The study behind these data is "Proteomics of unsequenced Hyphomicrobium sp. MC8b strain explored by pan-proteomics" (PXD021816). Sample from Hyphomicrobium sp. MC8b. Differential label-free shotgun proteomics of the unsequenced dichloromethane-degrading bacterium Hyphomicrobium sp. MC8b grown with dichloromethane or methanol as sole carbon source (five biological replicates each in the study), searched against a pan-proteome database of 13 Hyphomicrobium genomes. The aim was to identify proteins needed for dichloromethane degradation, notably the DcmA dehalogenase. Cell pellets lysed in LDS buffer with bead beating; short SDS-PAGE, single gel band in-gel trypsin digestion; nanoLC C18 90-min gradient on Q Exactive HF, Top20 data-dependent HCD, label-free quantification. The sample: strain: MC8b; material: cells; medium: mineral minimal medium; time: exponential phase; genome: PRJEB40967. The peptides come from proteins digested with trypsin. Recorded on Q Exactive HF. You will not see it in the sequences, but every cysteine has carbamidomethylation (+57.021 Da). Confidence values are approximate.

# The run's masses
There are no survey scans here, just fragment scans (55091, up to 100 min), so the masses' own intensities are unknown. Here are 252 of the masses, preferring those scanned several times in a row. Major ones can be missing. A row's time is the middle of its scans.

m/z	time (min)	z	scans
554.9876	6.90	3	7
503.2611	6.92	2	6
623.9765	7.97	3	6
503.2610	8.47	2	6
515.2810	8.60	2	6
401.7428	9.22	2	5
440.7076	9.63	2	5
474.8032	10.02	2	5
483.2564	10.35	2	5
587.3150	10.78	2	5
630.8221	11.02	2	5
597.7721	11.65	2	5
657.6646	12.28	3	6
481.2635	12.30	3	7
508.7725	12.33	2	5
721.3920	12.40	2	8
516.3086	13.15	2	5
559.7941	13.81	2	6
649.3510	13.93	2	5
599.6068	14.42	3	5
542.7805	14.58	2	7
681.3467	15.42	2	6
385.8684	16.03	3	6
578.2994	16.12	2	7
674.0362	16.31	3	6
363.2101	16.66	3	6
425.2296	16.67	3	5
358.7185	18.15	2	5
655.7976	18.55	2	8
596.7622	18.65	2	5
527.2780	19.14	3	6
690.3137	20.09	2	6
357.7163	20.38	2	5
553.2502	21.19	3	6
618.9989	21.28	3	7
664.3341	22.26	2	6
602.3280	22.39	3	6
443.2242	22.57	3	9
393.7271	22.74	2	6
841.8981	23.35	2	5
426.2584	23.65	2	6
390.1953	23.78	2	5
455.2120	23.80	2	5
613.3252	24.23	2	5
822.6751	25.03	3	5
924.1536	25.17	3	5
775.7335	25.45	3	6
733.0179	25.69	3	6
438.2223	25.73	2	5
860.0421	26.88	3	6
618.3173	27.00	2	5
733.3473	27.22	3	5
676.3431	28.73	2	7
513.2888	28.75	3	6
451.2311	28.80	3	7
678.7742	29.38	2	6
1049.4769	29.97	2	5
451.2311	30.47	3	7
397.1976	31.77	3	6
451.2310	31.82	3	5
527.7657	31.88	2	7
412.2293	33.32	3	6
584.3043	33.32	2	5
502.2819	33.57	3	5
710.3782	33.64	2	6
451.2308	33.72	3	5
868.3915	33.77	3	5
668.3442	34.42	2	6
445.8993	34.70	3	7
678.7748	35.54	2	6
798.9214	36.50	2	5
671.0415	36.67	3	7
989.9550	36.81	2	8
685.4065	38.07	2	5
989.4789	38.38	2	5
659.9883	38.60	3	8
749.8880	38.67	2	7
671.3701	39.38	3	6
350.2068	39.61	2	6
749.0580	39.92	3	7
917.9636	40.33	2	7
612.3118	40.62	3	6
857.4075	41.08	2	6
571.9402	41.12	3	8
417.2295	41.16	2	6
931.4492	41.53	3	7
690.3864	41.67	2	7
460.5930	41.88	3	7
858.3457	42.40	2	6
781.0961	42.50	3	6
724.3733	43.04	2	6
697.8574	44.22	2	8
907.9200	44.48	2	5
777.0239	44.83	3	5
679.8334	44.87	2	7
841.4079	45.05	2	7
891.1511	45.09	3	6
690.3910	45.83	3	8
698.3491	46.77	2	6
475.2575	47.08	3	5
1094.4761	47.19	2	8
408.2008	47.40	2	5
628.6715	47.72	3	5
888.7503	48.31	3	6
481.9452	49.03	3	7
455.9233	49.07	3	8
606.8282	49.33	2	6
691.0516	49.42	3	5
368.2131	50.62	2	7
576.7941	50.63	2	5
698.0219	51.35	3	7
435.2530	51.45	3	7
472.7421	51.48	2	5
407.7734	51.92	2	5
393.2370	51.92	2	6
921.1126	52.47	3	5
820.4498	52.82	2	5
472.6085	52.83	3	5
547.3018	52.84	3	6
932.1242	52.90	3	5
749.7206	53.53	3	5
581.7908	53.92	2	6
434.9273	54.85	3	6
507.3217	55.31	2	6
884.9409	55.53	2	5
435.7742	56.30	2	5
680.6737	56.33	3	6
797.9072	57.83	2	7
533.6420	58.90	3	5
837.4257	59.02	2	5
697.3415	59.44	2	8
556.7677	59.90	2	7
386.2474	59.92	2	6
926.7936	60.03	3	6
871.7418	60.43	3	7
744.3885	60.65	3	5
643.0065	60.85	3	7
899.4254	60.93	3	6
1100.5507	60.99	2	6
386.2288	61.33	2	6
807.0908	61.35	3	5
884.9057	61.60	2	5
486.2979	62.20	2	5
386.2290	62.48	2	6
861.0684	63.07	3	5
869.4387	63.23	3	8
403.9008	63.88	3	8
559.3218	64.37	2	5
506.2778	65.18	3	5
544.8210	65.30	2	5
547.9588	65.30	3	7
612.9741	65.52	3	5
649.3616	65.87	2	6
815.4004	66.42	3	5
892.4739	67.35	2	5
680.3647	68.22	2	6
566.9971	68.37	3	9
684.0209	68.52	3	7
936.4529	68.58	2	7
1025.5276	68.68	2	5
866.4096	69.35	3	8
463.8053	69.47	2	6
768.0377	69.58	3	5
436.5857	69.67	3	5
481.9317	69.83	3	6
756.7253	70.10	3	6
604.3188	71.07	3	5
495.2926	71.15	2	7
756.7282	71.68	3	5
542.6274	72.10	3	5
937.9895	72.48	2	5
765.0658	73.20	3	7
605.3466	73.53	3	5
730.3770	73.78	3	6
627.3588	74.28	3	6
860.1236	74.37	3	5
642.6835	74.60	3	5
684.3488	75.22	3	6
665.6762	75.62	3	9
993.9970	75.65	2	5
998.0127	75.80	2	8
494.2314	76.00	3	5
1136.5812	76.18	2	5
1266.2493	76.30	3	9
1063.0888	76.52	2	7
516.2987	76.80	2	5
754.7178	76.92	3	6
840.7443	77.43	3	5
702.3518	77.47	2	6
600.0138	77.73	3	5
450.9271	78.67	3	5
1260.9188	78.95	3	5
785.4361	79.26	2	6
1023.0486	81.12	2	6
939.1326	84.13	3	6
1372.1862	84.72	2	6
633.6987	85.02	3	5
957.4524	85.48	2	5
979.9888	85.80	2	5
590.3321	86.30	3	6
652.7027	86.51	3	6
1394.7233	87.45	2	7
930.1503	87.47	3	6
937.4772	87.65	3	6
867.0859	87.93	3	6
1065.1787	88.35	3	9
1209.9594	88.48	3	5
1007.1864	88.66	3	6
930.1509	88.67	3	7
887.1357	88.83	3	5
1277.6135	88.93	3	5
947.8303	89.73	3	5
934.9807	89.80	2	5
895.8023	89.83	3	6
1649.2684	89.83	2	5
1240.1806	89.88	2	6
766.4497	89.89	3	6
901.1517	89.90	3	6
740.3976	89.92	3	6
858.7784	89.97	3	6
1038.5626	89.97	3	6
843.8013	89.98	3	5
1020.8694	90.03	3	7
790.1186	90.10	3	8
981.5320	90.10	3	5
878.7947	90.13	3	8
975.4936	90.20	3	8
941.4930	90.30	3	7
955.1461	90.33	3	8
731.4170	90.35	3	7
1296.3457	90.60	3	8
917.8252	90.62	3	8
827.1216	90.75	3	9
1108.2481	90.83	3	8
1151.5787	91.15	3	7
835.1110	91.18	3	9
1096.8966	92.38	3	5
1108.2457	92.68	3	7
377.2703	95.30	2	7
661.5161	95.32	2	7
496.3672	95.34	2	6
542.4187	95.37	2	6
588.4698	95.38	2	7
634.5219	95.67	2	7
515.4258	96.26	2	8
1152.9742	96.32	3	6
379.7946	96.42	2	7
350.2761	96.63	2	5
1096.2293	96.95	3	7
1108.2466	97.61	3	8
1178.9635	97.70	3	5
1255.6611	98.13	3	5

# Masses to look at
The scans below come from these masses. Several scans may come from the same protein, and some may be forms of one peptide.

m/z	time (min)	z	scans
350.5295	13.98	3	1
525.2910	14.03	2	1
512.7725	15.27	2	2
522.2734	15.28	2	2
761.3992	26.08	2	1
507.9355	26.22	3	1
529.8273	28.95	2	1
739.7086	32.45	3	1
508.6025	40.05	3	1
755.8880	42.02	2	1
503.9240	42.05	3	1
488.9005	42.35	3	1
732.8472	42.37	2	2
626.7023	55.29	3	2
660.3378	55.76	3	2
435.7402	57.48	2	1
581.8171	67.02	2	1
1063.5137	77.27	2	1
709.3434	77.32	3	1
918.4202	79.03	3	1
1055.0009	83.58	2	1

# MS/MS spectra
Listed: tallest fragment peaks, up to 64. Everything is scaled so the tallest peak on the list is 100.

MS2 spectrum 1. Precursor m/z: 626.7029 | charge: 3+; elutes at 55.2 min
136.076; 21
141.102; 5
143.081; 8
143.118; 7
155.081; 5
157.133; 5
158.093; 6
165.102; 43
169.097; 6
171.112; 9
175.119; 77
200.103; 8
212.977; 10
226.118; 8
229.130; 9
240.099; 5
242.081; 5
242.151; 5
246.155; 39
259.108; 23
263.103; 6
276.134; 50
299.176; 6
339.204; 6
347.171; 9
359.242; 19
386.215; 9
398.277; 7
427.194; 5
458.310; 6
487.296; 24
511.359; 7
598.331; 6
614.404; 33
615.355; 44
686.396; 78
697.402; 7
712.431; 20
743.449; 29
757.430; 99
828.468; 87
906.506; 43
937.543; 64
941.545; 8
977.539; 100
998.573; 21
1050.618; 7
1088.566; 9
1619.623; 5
Leading candidate: AAVVARELTKLHETIAR [60%]; none of these [40%]
Labelled peaks:
b2 143.081
y1-NH3 158.093
y1 175.119
y2-NH3 229.130
b3 242.151
y2 246.155
y3 359.242
b7 697.402
y9-H2O 1050.618
Probable co-eluting peptide: FQAYEGVVIAR [z=2] - b2 276.134, b3 347.171, y4 458.310, y6 614.404, y8 906.506, y9 977.539

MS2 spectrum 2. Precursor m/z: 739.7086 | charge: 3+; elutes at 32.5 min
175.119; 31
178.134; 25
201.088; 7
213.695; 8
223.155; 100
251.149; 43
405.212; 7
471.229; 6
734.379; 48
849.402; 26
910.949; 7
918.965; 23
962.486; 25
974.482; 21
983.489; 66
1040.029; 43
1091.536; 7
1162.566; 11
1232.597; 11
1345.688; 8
Leading candidate: HIEGNRFSIAEIDNSKTER with an M+1 precursor [99%]
From: 2-dehydropantoate 2-reductase (SAMN04488557_3638, A0A1I7NU70, Hyphomicrobium facile)
Labelled peaks:
y1 175.119
int(AE) 201.088
a2 223.155
b2 251.149
y3 405.212
b8^2 471.229
y6 734.379
y7 849.402
y16^2 918.965
y8 962.486
y17-H2O^2 974.482
y17^2 983.489
y18^2 1040.029
y9 1091.536
y10 1162.566

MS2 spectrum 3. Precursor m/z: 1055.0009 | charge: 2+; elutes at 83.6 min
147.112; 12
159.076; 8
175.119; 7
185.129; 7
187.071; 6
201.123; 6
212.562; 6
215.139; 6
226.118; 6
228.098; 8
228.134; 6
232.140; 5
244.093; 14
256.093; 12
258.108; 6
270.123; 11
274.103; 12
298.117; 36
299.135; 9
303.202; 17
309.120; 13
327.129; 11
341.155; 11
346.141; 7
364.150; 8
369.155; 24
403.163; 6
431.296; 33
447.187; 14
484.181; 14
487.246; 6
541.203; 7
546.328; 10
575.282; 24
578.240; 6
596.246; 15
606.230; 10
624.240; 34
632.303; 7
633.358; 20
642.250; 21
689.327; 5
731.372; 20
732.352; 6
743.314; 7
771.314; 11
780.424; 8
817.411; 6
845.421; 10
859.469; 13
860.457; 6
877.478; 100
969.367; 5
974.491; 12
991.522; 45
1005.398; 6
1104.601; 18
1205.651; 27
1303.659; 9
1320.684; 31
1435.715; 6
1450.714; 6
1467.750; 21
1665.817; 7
Leading candidate: [Gln->pyro-Glu]-QWADGTFDTLNPFSDKGVK [99%]
From: Family 5 extracellular solute-binding protein (HYPDE_37418, N0BGA0, Hyphomicrobium denitrificans)
Labelled peaks:
y1 147.112
int(GT) 159.076
int(AD) 187.071
int(TL) 215.139
int(LN) 228.134
int(ADG) 244.093
int(DGT-H2O) 256.093
a2 270.123
int(DGT) 274.103
b2 298.117
y3 303.202
int(TFD-H2O) 346.141
int(TFD) 364.150
b3 369.155
y4 431.296
int(PFSD) 447.187
b4 484.181
b5 541.203
y5 546.328
int(PFSDK) 575.282
b6-H2O 624.240
int(PFSDKG) 632.303
y6 633.358
b6 642.250
b7-H2O 771.314
y7 780.424
y8-H2O 859.469
y8-NH3 860.457
y8 877.478
y9-NH3 974.491
y9 991.522
b9 1005.398
y10 1104.601
y11 1205.651
y12-NH3 1303.659
y12 1320.684
y13-NH3 1450.714
y13 1467.750

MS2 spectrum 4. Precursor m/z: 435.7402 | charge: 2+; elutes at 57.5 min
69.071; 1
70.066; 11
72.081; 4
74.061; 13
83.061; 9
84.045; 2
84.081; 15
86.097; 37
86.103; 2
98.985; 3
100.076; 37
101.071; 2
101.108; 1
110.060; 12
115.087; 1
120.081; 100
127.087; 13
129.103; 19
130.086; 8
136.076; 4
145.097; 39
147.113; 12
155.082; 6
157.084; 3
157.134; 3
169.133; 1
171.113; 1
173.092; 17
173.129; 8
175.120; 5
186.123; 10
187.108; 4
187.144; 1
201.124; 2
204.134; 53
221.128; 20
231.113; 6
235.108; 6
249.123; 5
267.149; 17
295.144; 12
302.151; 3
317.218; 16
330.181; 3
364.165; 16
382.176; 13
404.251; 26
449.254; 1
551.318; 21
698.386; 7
Leading candidate: ATFFSIGK [99%]
From: Chitooligosaccharide deacetylase (HYPDE_35518, N0BF76, Hyphomicrobium denitrificans)
Labelled peaks:
Imm-T 74.061
Imm-K-NH3 84.081
Imm-L/I 86.097
Imm-K 101.108
Imm-F 120.081
y1-H2O 129.103
y1-NH3 130.086
a2 145.097
y1 147.113
b2-H2O 155.082
int(IG) 171.113
b2 173.092
int(SI-CO) 173.129
y2-H2O 186.123
y2-NH3 187.108
int(SI) 201.124
y2 204.134
int(TF-CO) 221.128
int(TF-H2O) 231.113
int(FS) 235.108
int(TF) 249.123
int(FF-CO) 267.149
int(FF) 295.144
b3-H2O 302.151
y3 317.218
int(FFS-H2O) 364.165
int(FFS) 382.176
y4 404.251
y5 551.318
y6 698.386

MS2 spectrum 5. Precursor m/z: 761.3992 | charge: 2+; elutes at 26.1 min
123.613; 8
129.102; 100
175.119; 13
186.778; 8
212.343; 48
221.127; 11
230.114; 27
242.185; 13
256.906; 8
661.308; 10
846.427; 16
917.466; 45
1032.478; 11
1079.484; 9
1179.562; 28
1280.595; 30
Leading candidate: LKTFDDGKAEIER [90%]
From: Chitooligosaccharide deacetylase (HYPDE_35518, N0BF76, Hyphomicrobium denitrificans)
Labelled peaks:
y1 175.119
b2 242.185
y8 917.466
y9 1032.478
y10 1179.562
y11 1280.595

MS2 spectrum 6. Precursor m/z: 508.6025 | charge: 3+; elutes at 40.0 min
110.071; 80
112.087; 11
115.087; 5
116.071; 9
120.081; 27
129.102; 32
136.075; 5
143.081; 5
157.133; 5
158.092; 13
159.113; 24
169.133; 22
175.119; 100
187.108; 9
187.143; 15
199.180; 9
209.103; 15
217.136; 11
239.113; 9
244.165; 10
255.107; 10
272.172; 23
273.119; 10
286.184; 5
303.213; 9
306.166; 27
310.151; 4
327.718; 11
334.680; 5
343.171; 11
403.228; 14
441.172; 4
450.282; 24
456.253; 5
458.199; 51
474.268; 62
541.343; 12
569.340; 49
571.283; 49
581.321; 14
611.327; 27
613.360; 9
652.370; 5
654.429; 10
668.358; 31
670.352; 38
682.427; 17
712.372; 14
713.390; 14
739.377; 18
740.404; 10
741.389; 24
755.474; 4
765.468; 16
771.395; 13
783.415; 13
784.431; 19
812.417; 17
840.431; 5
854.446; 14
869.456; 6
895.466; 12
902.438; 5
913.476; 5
Leading candidate: DRADLVAATHALDR [99%]
From: Family 5 extracellular solute-binding protein (HYPDE_37418, N0BGA0, Hyphomicrobium denitrificans)
Labelled peaks:
Imm-H 110.071
Imm-R-NH3 112.087
int(AA-CO) 115.087
int(AA) 143.081
y1-NH3 158.092
y1 175.119
int(HA) 209.103
int(TH) 239.113
b2-NH3 255.107
y2-NH3 273.119
y5^2 306.166
int(ATH) 310.151
b3 343.171
y3 403.228
b4-NH3 441.172
y4-H2O 456.253
b4 458.199
y4 474.268
b5 571.283
y5 611.327
b6 670.352
y6 712.372
a7 713.390
b7 741.389
y7 783.415
a8 784.431
b8 812.417
y8 854.446
b9-H2O 895.466
b9 913.476
Probable co-eluting peptide: IIRGELTASMFKR [z=3] - y2 303.213, y3 450.282, b5 569.340, y4 581.321, y5 668.358, b6 682.427

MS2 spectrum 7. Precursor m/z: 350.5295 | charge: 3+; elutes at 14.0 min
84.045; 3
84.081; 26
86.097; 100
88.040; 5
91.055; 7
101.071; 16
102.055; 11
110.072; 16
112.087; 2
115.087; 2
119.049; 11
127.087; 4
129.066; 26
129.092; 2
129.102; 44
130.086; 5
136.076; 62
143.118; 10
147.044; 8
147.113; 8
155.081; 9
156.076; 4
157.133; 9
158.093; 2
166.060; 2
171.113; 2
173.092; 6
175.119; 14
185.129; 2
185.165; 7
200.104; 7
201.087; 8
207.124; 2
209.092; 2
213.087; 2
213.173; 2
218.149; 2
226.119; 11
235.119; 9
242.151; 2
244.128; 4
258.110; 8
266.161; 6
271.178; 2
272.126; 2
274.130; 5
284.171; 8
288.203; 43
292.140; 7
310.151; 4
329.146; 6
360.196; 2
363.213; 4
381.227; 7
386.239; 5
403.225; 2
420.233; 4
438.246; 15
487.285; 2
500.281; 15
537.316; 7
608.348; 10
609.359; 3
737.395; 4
Leading candidate: IAGAEAVGPHK [99%]
From: 2-dehydropantoate 2-reductase (SAMN04488557_3638, A0A1I7NU70, Hyphomicrobium facile)
Labelled peaks:
Imm-E-H2O 84.045
Imm-K-NH3 84.081
Imm-L/I 86.097
Imm-E 102.055
Imm-H 110.072
y1-H2O 129.102
y1-NH3 130.086
y1 147.113
a2 157.133
b2 185.129
int(AGA) 200.104
b3 242.151
int(GAE) 258.110
y2-H2O 266.161
int(AEA) 272.126
y2 284.171
int(GPH) 292.140
int(AGAE) 329.146
y7-H2O^2 360.196
y3-H2O 363.213
y3 381.227
y4-H2O 420.233
y4 438.246
y5 537.316
y6 608.348
y7 737.395

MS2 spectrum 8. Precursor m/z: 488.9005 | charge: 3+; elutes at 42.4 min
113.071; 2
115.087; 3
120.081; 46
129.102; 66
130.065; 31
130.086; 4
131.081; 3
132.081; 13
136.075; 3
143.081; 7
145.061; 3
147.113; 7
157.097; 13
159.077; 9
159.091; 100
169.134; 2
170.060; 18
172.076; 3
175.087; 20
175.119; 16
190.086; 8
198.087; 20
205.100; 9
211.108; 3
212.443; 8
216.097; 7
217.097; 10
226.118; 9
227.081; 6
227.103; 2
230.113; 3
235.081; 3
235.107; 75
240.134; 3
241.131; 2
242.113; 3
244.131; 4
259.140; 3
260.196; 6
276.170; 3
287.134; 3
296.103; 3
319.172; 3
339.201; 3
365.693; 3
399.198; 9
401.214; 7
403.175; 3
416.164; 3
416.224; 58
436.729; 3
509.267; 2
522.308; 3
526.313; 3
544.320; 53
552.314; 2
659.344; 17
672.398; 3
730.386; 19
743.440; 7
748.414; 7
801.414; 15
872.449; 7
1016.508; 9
Leading candidate: DFWGSAAADKPGSR [99%]
From: Family 5 extracellular solute-binding protein (HYPDE_37418, N0BGA0, Hyphomicrobium denitrificans)
Labelled peaks:
int(AA-CO) 115.087
Imm-F 120.081
int(SA-CO) 131.081
int(AA) 143.081
int(GS) 145.061
int(SA) 159.077
Imm-W 159.091
y1 175.119
int(GSA-H2O) 198.087
int(GSA) 216.097
int(SAA) 230.113
a2 235.107
int(PGS) 242.113
int(DK) 244.131
int(GSAA) 287.134
y3 319.172
y7^2 365.693
y4-NH3 399.198
y8^2 401.214
y4 416.224
y9^2 436.729
y5-H2O 526.313
y5 544.320
y6 659.344
y7 730.386
y8 801.414
y9 872.449
y11 1016.508

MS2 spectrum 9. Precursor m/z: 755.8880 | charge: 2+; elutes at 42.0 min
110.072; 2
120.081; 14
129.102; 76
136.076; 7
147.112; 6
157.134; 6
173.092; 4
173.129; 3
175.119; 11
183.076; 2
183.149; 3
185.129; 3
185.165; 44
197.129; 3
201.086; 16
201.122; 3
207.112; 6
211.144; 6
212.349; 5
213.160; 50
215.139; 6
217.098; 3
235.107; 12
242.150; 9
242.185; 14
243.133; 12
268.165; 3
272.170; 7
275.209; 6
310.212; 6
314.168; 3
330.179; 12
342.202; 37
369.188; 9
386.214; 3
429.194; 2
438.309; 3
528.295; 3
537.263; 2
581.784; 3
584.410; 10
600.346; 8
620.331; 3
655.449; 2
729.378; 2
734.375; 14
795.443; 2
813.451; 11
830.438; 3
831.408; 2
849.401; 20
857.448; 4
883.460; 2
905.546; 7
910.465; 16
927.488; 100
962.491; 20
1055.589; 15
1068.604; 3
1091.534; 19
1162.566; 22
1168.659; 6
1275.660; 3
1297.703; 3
Leading candidate: FSIAEIDNSKTER with an M+1 precursor [90%]
From: 2-dehydropantoate 2-reductase (SAMN04488557_3638, A0A1I7NU70, Hyphomicrobium facile)
Labelled peaks:
Imm-F 120.081
y1 175.119
a2 207.112
b2-H2O 217.098
b2 235.107
int(IAE) 314.168
b3-H2O 330.179
int(AEID) 429.194
y9-H2O^2 537.263
y10^2 581.784
y5 620.331
y6 734.375
y7-H2O 831.408
y7 849.401
y8 962.491
y9 1091.534
y10 1162.566
y11 1275.660

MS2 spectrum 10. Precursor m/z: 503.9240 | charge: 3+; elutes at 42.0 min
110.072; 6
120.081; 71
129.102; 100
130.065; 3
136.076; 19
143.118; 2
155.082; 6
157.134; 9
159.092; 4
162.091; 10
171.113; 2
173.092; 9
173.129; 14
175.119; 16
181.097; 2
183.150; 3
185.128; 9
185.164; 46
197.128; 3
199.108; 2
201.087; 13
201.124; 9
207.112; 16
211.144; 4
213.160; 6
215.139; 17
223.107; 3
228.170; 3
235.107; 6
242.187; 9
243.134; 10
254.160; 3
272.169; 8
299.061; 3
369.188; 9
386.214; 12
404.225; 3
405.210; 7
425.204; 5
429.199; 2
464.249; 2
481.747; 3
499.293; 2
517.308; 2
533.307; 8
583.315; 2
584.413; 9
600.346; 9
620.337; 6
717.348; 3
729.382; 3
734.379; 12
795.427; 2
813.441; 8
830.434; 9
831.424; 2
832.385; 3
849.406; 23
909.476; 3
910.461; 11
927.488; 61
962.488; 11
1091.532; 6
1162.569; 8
Leading candidate: FSIAEIDNSKTER [99%]
From: 2-dehydropantoate 2-reductase (SAMN04488557_3638, A0A1I7NU70, Hyphomicrobium facile)
Labelled peaks:
Imm-F 120.081
y1 175.119
a2 207.112
b2 235.107
y3 405.210
y7^2 425.204
int(AEID) 429.199
y8^2 481.747
y4 533.307
y5 620.337
y6-NH3 717.348
y6 734.379
y7-NH3 832.385
y7 849.406
y8 962.488
y9 1091.532
y10 1162.569

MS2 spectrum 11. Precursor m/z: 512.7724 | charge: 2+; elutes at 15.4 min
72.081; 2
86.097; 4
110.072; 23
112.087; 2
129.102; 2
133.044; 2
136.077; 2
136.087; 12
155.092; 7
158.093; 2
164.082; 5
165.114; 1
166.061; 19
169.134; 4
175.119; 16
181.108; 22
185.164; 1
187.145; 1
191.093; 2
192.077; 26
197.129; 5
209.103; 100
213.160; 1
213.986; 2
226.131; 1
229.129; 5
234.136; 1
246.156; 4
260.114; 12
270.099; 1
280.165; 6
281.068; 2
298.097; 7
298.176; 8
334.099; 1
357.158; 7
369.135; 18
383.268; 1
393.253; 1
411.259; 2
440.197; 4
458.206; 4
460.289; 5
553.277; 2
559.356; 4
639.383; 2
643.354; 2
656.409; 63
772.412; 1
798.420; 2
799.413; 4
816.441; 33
Leading candidate: no confident match

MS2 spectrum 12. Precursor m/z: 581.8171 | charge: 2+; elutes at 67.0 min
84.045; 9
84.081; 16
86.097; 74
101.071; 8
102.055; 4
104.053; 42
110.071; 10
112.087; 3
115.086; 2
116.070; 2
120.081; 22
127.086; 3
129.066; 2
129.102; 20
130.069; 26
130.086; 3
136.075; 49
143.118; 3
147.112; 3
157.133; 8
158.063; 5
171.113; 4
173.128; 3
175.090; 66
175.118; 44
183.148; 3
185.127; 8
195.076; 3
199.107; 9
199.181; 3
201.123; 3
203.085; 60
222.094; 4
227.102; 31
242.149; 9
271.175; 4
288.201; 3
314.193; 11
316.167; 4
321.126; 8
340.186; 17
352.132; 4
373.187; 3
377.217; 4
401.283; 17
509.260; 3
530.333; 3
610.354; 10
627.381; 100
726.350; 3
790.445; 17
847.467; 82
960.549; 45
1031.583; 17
Leading candidate: MALGYPEIIR [99%]
From: Chitooligosaccharide deacetylase (HYPDE_35518, N0BF76, Hyphomicrobium denitrificans)
Labelled peaks:
Imm-E-H2O 84.045
Imm-L/I 86.097
Imm-E 102.055
Imm-M 104.053
Imm-R-NH3 112.087
Imm-Y 136.075
int(LG-CO) 143.118
int(AL-CO) 157.133
int(LG) 171.113
a2 175.090
y1 175.118
int(AL) 185.127
int(PE-CO) 199.107
b2 203.085
int(PE) 227.102
int(ALG) 242.149
y2-NH3 271.175
y2 288.201
y5^2 314.193
b3 316.167
int(PEI) 340.186
b4 373.187
y3 401.283
y4 530.333
y5-NH3 610.354
y5 627.381
y6 790.445
y7 847.467
y8 960.549
y9 1031.583

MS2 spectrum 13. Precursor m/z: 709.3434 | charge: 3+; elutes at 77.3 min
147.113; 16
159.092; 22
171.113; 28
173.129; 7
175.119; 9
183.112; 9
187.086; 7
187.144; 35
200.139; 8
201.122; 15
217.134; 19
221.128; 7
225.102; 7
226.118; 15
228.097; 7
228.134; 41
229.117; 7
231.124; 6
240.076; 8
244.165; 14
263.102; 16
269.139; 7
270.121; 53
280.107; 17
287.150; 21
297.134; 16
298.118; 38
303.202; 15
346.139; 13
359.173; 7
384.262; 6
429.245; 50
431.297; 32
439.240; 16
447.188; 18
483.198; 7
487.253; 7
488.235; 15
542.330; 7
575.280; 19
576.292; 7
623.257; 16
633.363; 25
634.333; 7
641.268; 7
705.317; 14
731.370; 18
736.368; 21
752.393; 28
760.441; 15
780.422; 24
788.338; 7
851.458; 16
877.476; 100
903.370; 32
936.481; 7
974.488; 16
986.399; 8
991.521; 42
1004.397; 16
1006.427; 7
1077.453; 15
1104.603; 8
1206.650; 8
Against scan 3, this peptide measures about 17.02 Da heavier. The peaks in common include scan 3's y1, y3, y4, y7, y8, y9 and y10.
Leading candidate: QWADGTFDTLNPFSDKGVK [90%]
From: Family 5 extracellular solute-binding protein (HYPDE_37418, N0BGA0, Hyphomicrobium denitrificans)
Labelled peaks:
y1 147.113
Imm-W 159.092
int(LN-CO) 200.139
int(LN) 228.134
int(FD) 263.102
a2 287.150
b2-H2O 297.134
b2-NH3 298.118
y3 303.202
int(NPF) 359.173
y4 431.297
y8^2 439.240
int(PFSD) 447.188
b4-H2O 483.198
y9-H2O^2 487.253
int(PFSDK) 575.280
b6-H2O 641.268
y7 780.422
b7-H2O 788.338
y8 877.476
b8-H2O 903.370
y9-NH3 974.488
y9 991.521
y10 1104.603

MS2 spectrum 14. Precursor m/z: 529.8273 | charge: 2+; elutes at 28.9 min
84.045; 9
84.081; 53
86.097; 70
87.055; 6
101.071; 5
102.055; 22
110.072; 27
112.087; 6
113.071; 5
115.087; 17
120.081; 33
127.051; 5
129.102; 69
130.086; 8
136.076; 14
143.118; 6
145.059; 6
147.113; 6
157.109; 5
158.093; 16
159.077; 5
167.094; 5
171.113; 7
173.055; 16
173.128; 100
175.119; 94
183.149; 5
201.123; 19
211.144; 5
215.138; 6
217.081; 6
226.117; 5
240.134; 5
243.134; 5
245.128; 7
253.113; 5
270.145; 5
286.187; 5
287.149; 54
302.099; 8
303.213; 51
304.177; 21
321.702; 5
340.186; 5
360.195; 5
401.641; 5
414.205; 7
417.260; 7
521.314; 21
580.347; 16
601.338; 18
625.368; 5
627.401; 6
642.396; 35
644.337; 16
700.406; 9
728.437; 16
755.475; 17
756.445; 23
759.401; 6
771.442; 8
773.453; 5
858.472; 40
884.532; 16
Leading candidate: FRIPLEKR [99%]
From: 2-dehydropantoate 2-reductase (SAMN04488557_3638, A0A1I7NU70, Hyphomicrobium facile)
Labelled peaks:
Imm-E-H2O 84.045
Imm-K-NH3 84.081
Imm-L/I 86.097
Imm-E 102.055
Imm-R-NH3 112.087
Imm-F 120.081
y1-H2O 157.109
y1-NH3 158.093
y1 175.119
int(IP-CO) 183.149
int(IP) 211.144
int(LE-CO) 215.138
int(LE) 243.134
y2-NH3 286.187
b2-NH3 287.149
y2 303.213
b2 304.177
y5^2 321.702
int(PLE) 340.186
b3 417.260
p-NH3^2 521.314
y5-NH3 625.368
b5 627.401
y5 642.396
y6 755.475
b6 756.445
b7 884.532

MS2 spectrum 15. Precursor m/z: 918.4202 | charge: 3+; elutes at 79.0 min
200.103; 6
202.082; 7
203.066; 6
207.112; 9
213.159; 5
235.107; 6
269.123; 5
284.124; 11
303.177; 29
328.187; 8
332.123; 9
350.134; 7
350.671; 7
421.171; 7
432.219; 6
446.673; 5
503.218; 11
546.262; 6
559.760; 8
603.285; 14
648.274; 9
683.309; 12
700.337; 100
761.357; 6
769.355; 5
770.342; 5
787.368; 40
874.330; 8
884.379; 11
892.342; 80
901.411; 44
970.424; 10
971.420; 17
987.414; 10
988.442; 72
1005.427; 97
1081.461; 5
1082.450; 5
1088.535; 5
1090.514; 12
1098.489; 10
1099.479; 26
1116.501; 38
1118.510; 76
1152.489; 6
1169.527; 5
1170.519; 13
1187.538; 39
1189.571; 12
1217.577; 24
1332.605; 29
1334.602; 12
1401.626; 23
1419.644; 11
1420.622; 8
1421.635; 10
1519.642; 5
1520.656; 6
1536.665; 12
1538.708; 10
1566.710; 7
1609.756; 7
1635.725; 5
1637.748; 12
Leading candidate: EDSRDFDIIVDNFAQSNSPGNEQR [90%]
From: Family 5 extracellular solute-binding protein (HYPDE_37418, N0BGA0, Hyphomicrobium denitrificans)
Labelled peaks:
int(AQ) 200.103
int(SN) 202.082
int(DS) 203.066
int(IV) 213.159
int(PGN) 269.123
y2 303.177
int(IVD) 328.187
y6^2 350.671
y3 432.219
y4 546.262
y5 603.285
y6-NH3 683.309
y6 700.337
y7-H2O 769.355
y7-NH3 770.342
y7 787.368
y8-NH3 884.379
y8 901.411
y9-H2O 970.424
y9-NH3 971.420
y9 988.442
y10-H2O 1098.489
y10-NH3 1099.479
y10 1116.501
y11-H2O 1169.527
y11-NH3 1170.519
y11 1187.538
y12 1334.602
b12-H2O 1401.626
b12 1419.644
a13 1538.708
b13 1566.710
a14 1609.756
b14 1637.748

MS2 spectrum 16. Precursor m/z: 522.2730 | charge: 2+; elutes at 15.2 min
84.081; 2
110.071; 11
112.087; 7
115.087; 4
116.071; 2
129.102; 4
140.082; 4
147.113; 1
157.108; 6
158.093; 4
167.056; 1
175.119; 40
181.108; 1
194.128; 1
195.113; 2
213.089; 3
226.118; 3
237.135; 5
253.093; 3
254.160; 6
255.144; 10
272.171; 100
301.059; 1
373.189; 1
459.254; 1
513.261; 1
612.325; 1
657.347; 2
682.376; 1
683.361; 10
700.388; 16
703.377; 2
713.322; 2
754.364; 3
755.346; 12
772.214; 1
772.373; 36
Leading candidate: RPQFQDPR [95%]
From: Family 5 extracellular solute-binding protein (HYPDE_37418, N0BGA0, Hyphomicrobium denitrificans)
Labelled peaks:
Imm-R-NH3 112.087
y1-H2O 157.108
y1-NH3 158.093
y1 175.119
int(DP) 213.089
int(PQ) 226.118
b2-NH3 237.135
b2 254.160
y2-NH3 255.144
y2 272.171
int(PQF) 373.189
b5 657.347
int(PQFQDP) 713.322
b6-H2O 754.364
b6-NH3 755.346
b6 772.373

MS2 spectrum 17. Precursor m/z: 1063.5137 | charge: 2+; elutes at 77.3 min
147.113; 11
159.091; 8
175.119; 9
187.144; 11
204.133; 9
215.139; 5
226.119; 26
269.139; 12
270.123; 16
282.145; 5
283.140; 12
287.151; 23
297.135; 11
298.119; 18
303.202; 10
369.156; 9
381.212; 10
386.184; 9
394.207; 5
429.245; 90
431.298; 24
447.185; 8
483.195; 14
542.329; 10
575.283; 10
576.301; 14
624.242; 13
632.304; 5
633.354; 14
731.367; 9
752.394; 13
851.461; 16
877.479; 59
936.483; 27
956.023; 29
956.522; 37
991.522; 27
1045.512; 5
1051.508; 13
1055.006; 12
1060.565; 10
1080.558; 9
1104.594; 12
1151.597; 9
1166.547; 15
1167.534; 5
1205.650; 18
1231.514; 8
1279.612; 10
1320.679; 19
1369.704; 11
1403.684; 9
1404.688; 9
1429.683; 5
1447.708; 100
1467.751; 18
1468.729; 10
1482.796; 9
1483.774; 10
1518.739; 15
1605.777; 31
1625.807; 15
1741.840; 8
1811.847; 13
Same neutral mass as scan 13, in a different charge state and at about the same time. The peaks in common include scan 13's y1, y3, y4, y8, y9 and y10.
Leading candidate: QWADGTFDTLNPFSDKGVK [99%]
From: Family 5 extracellular solute-binding protein (HYPDE_37418, N0BGA0, Hyphomicrobium denitrificans)
Labelled peaks:
y1 147.113
Imm-W 159.091
a2 287.151
b2-H2O 297.135
b2-NH3 298.119
y3 303.202
b3-NH3 369.156
b3 386.184
y4 431.298
int(PFSD) 447.185
b4-H2O 483.195
int(PFSDK) 575.283
int(PFSDKG) 632.304
y6 633.354
y8 877.479
y9 991.522
p-NH3^2 1055.006
y10 1104.594
y11 1205.650
b11-H2O 1231.514
y12 1320.679
y13 1467.751
y15 1625.807
y17 1811.847

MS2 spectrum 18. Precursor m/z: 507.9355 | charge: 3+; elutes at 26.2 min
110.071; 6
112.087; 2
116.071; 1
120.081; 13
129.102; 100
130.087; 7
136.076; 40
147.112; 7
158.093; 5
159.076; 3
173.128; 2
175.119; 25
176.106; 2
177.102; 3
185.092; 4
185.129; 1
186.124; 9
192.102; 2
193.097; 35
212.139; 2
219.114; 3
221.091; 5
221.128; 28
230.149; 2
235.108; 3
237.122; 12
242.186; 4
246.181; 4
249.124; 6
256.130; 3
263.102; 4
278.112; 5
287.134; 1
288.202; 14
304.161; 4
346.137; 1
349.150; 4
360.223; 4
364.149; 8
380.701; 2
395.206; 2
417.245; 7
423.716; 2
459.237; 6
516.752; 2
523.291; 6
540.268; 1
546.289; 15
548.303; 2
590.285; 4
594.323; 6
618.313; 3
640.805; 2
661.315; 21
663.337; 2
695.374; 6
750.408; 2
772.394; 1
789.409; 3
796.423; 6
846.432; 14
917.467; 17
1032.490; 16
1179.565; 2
Same neutral mass as scan 5, in a different charge state and at about the same time. The peaks in common include that scan's b2, y1, y8, y9 and y10.
Leading candidate: LKTFDDGKAEIER [99%]
From: Chitooligosaccharide deacetylase (HYPDE_35518, N0BF76, Hyphomicrobium denitrificans)
Labelled peaks:
Imm-R-NH3 112.087
Imm-F 120.081
y1-NH3 158.093
y1 175.119
b2 242.186
y2-NH3 287.134
y2 304.161
int(TFD-H2O) 346.137
int(TFD) 364.149
y3 417.245
y8^2 459.237
y9^2 516.752
y4 546.289
y10^2 590.285
y11^2 640.805
y8 917.467
y9 1032.490
y10 1179.565

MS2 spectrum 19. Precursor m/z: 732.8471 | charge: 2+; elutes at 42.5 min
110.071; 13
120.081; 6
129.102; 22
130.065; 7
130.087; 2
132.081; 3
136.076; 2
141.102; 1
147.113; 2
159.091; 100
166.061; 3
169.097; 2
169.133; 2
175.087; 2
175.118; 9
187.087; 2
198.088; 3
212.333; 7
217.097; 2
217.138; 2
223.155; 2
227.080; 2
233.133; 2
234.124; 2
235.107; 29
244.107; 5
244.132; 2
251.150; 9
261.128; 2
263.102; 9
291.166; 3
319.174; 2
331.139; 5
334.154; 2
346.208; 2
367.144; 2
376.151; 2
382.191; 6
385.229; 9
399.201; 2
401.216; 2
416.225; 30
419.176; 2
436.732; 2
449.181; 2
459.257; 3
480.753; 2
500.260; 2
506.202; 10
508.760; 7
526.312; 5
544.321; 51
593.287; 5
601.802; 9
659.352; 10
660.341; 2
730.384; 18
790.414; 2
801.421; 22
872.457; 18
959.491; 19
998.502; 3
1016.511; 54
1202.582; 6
The same neutral mass as scan 8, at another charge and at about the same time. The peaks in common include scan 8's y5, y6, y7, y8, y8^2, y9, y9^2 and y11.
Leading candidate: DFWGSAAADKPGSR [99%]
From: Family 5 extracellular solute-binding protein (HYPDE_37418, N0BGA0, Hyphomicrobium denitrificans)
Labelled peaks:
Imm-F 120.081
Imm-W 159.091
y1 175.118
a2 235.107
int(WG) 244.107
b2 263.102
y3 319.174
int(WGS) 331.139
int(FW) 334.154
y4-NH3 399.201
y8^2 401.216
y4 416.225
y9^2 436.732
b3 449.181
b4 506.202
y11^2 508.760
y5-H2O 526.312
y5 544.321
y12-NH3^2 593.287
y12^2 601.802
y6 659.352
y7 730.384
y8 801.421
y9 872.457
y10 959.491
y11-H2O 998.502
y11 1016.511
y12 1202.582

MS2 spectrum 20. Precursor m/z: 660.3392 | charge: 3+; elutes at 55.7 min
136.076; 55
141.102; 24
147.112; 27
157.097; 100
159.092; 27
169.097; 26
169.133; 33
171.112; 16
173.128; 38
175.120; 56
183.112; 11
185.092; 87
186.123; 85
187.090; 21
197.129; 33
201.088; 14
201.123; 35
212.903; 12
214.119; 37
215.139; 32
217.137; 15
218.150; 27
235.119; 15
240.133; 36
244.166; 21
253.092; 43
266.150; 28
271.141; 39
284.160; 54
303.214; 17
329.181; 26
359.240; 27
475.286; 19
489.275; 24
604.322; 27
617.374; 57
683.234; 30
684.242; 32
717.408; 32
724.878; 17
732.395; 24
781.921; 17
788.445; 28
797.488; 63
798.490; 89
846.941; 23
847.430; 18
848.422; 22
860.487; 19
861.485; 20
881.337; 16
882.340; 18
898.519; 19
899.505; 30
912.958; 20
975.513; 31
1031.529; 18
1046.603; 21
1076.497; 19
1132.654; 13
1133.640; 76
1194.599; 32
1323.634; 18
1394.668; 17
Leading candidate: APLTTVAEYDQAIEKEAK with an M+2 precursor [90%]
From: a variant or close relative of Chitooligosaccharide deacetylase (HYPDE_35518, N0BF76, Hyphomicrobium denitrificans)
Labelled peaks:
Imm-Y 136.076
a2 141.102
y1 147.112
b2 169.097
y2-NH3 201.123
y2 218.150
y3-H2O 329.181
y4 475.286
y5 604.322
y6 717.408
y7 788.445
y15^2 848.422
y9 1031.529
y10 1194.599
y11 1323.634
y12 1394.668

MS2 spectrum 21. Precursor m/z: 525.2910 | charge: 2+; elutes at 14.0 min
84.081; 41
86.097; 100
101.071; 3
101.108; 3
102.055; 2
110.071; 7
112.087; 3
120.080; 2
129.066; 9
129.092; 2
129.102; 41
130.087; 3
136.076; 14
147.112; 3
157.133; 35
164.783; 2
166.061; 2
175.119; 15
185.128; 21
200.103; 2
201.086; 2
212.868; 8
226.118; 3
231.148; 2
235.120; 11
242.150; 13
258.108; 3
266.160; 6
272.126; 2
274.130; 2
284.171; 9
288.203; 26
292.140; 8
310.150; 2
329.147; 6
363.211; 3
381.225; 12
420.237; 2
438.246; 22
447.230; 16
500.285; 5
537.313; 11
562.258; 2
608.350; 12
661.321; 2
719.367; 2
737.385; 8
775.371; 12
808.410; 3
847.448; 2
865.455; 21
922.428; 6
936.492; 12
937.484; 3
Same neutral mass as scan 7, at another charge and at about the same time. Shared peaks include that scan's b3, y1, y2, y3, y4, y5, y6 and y7.
Leading candidate: IAGAEAVGPHK [99%]
From: 2-dehydropantoate 2-reductase (SAMN04488557_3638, A0A1I7NU70, Hyphomicrobium facile)
Labelled peaks:
Imm-K-NH3 84.081
Imm-L/I 86.097
int(AG-CO) 101.071
Imm-K 101.108
Imm-E 102.055
Imm-H 110.071
int(AG) 129.066
y1-H2O 129.102
y1-NH3 130.087
y1 147.112
a2 157.133
b2 185.128
int(AGA) 200.103
int(AE) 201.086
int(PH) 235.120
b3 242.150
int(GAE) 258.108
y2-H2O 266.160
int(AEA) 272.126
y2 284.171
int(GPH) 292.140
int(AGAE) 329.147
y3-H2O 363.211
y3 381.225
y4-H2O 420.237
y4 438.246
y5 537.313
y6 608.350
y7 737.385
y9-H2O 847.448
y9 865.455
y10 936.492

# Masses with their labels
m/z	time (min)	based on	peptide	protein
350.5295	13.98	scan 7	IAGAEAVGPHK	2-dehydropantoate 2-reductase (A0A1I7NU70)
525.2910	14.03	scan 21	IAGAEAVGPHK	2-dehydropantoate 2-reductase (A0A1I7NU70)
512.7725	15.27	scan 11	no label	-
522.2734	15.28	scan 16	RPQFQDPR	Family 5 extracellular solute-binding protein (N0BGA0)
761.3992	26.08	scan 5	LKTFDDGKAEIER	Chitooligosaccharide deacetylase (N0BF76)
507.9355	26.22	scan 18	LKTFDDGKAEIER	Chitooligosaccharide deacetylase (N0BF76)
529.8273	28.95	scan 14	FRIPLEKR	2-dehydropantoate 2-reductase (A0A1I7NU70)
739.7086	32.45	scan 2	HIEGNRFSIAEIDNSKTER with an M+1 precursor	2-dehydropantoate 2-reductase (A0A1I7NU70)
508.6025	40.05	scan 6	DRADLVAATHALDR	Family 5 extracellular solute-binding protein (N0BGA0)
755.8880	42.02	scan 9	FSIAEIDNSKTER with an M+1 precursor	2-dehydropantoate 2-reductase (A0A1I7NU70)
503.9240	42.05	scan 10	FSIAEIDNSKTER	2-dehydropantoate 2-reductase (A0A1I7NU70)
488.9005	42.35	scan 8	DFWGSAAADKPGSR	Family 5 extracellular solute-binding protein (N0BGA0)
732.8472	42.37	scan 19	DFWGSAAADKPGSR	Family 5 extracellular solute-binding protein (N0BGA0)
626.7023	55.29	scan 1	AAVVARELTKLHETIAR (uncertain)	-
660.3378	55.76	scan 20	APLTTVAEYDQAIEKEAK with an M+2 precursor	a variant or close relative of Chitooligosaccharide deacetylase (N0BF76)
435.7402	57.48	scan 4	ATFFSIGK	Chitooligosaccharide deacetylase (N0BF76)
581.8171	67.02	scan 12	MALGYPEIIR	Chitooligosaccharide deacetylase (N0BF76)
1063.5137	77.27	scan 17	QWADGTFDTLNPFSDKGVK	Family 5 extracellular solute-binding protein (N0BGA0)
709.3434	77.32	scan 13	QWADGTFDTLNPFSDKGVK	Family 5 extracellular solute-binding protein (N0BGA0)
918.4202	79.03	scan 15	EDSRDFDIIVDNFAQSNSPGNEQR	Family 5 extracellular solute-binding protein (N0BGA0)
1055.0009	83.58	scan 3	[Gln->pyro-Glu]-QWADGTFDTLNPFSDKGVK	Family 5 extracellular solute-binding protein (N0BGA0)

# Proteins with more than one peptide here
- Scans 2, 7, 9, 10, 14 and 21: 4 peptides of 2-dehydropantoate 2-reductase (SAMN04488557_3638, A0A1I7NU70, Hyphomicrobium facile). These scans cover residues 159-177 and 254-272 of its 334 residues.
- Scans 3, 6, 8, 13, 15, 16, 17 and 19: 5 peptides of Family 5 extracellular solute-binding protein (HYPDE_37418, N0BGA0, Hyphomicrobium denitrificans). These scans cover residues 66-84, 332-339, 515-552 and 574-587 of its 645 residues.
- Scans 4, 5, 12, 18 and 20: 4 peptides of Chitooligosaccharide deacetylase (HYPDE_35518, N0BF76, Hyphomicrobium denitrificans) or of its close relatives.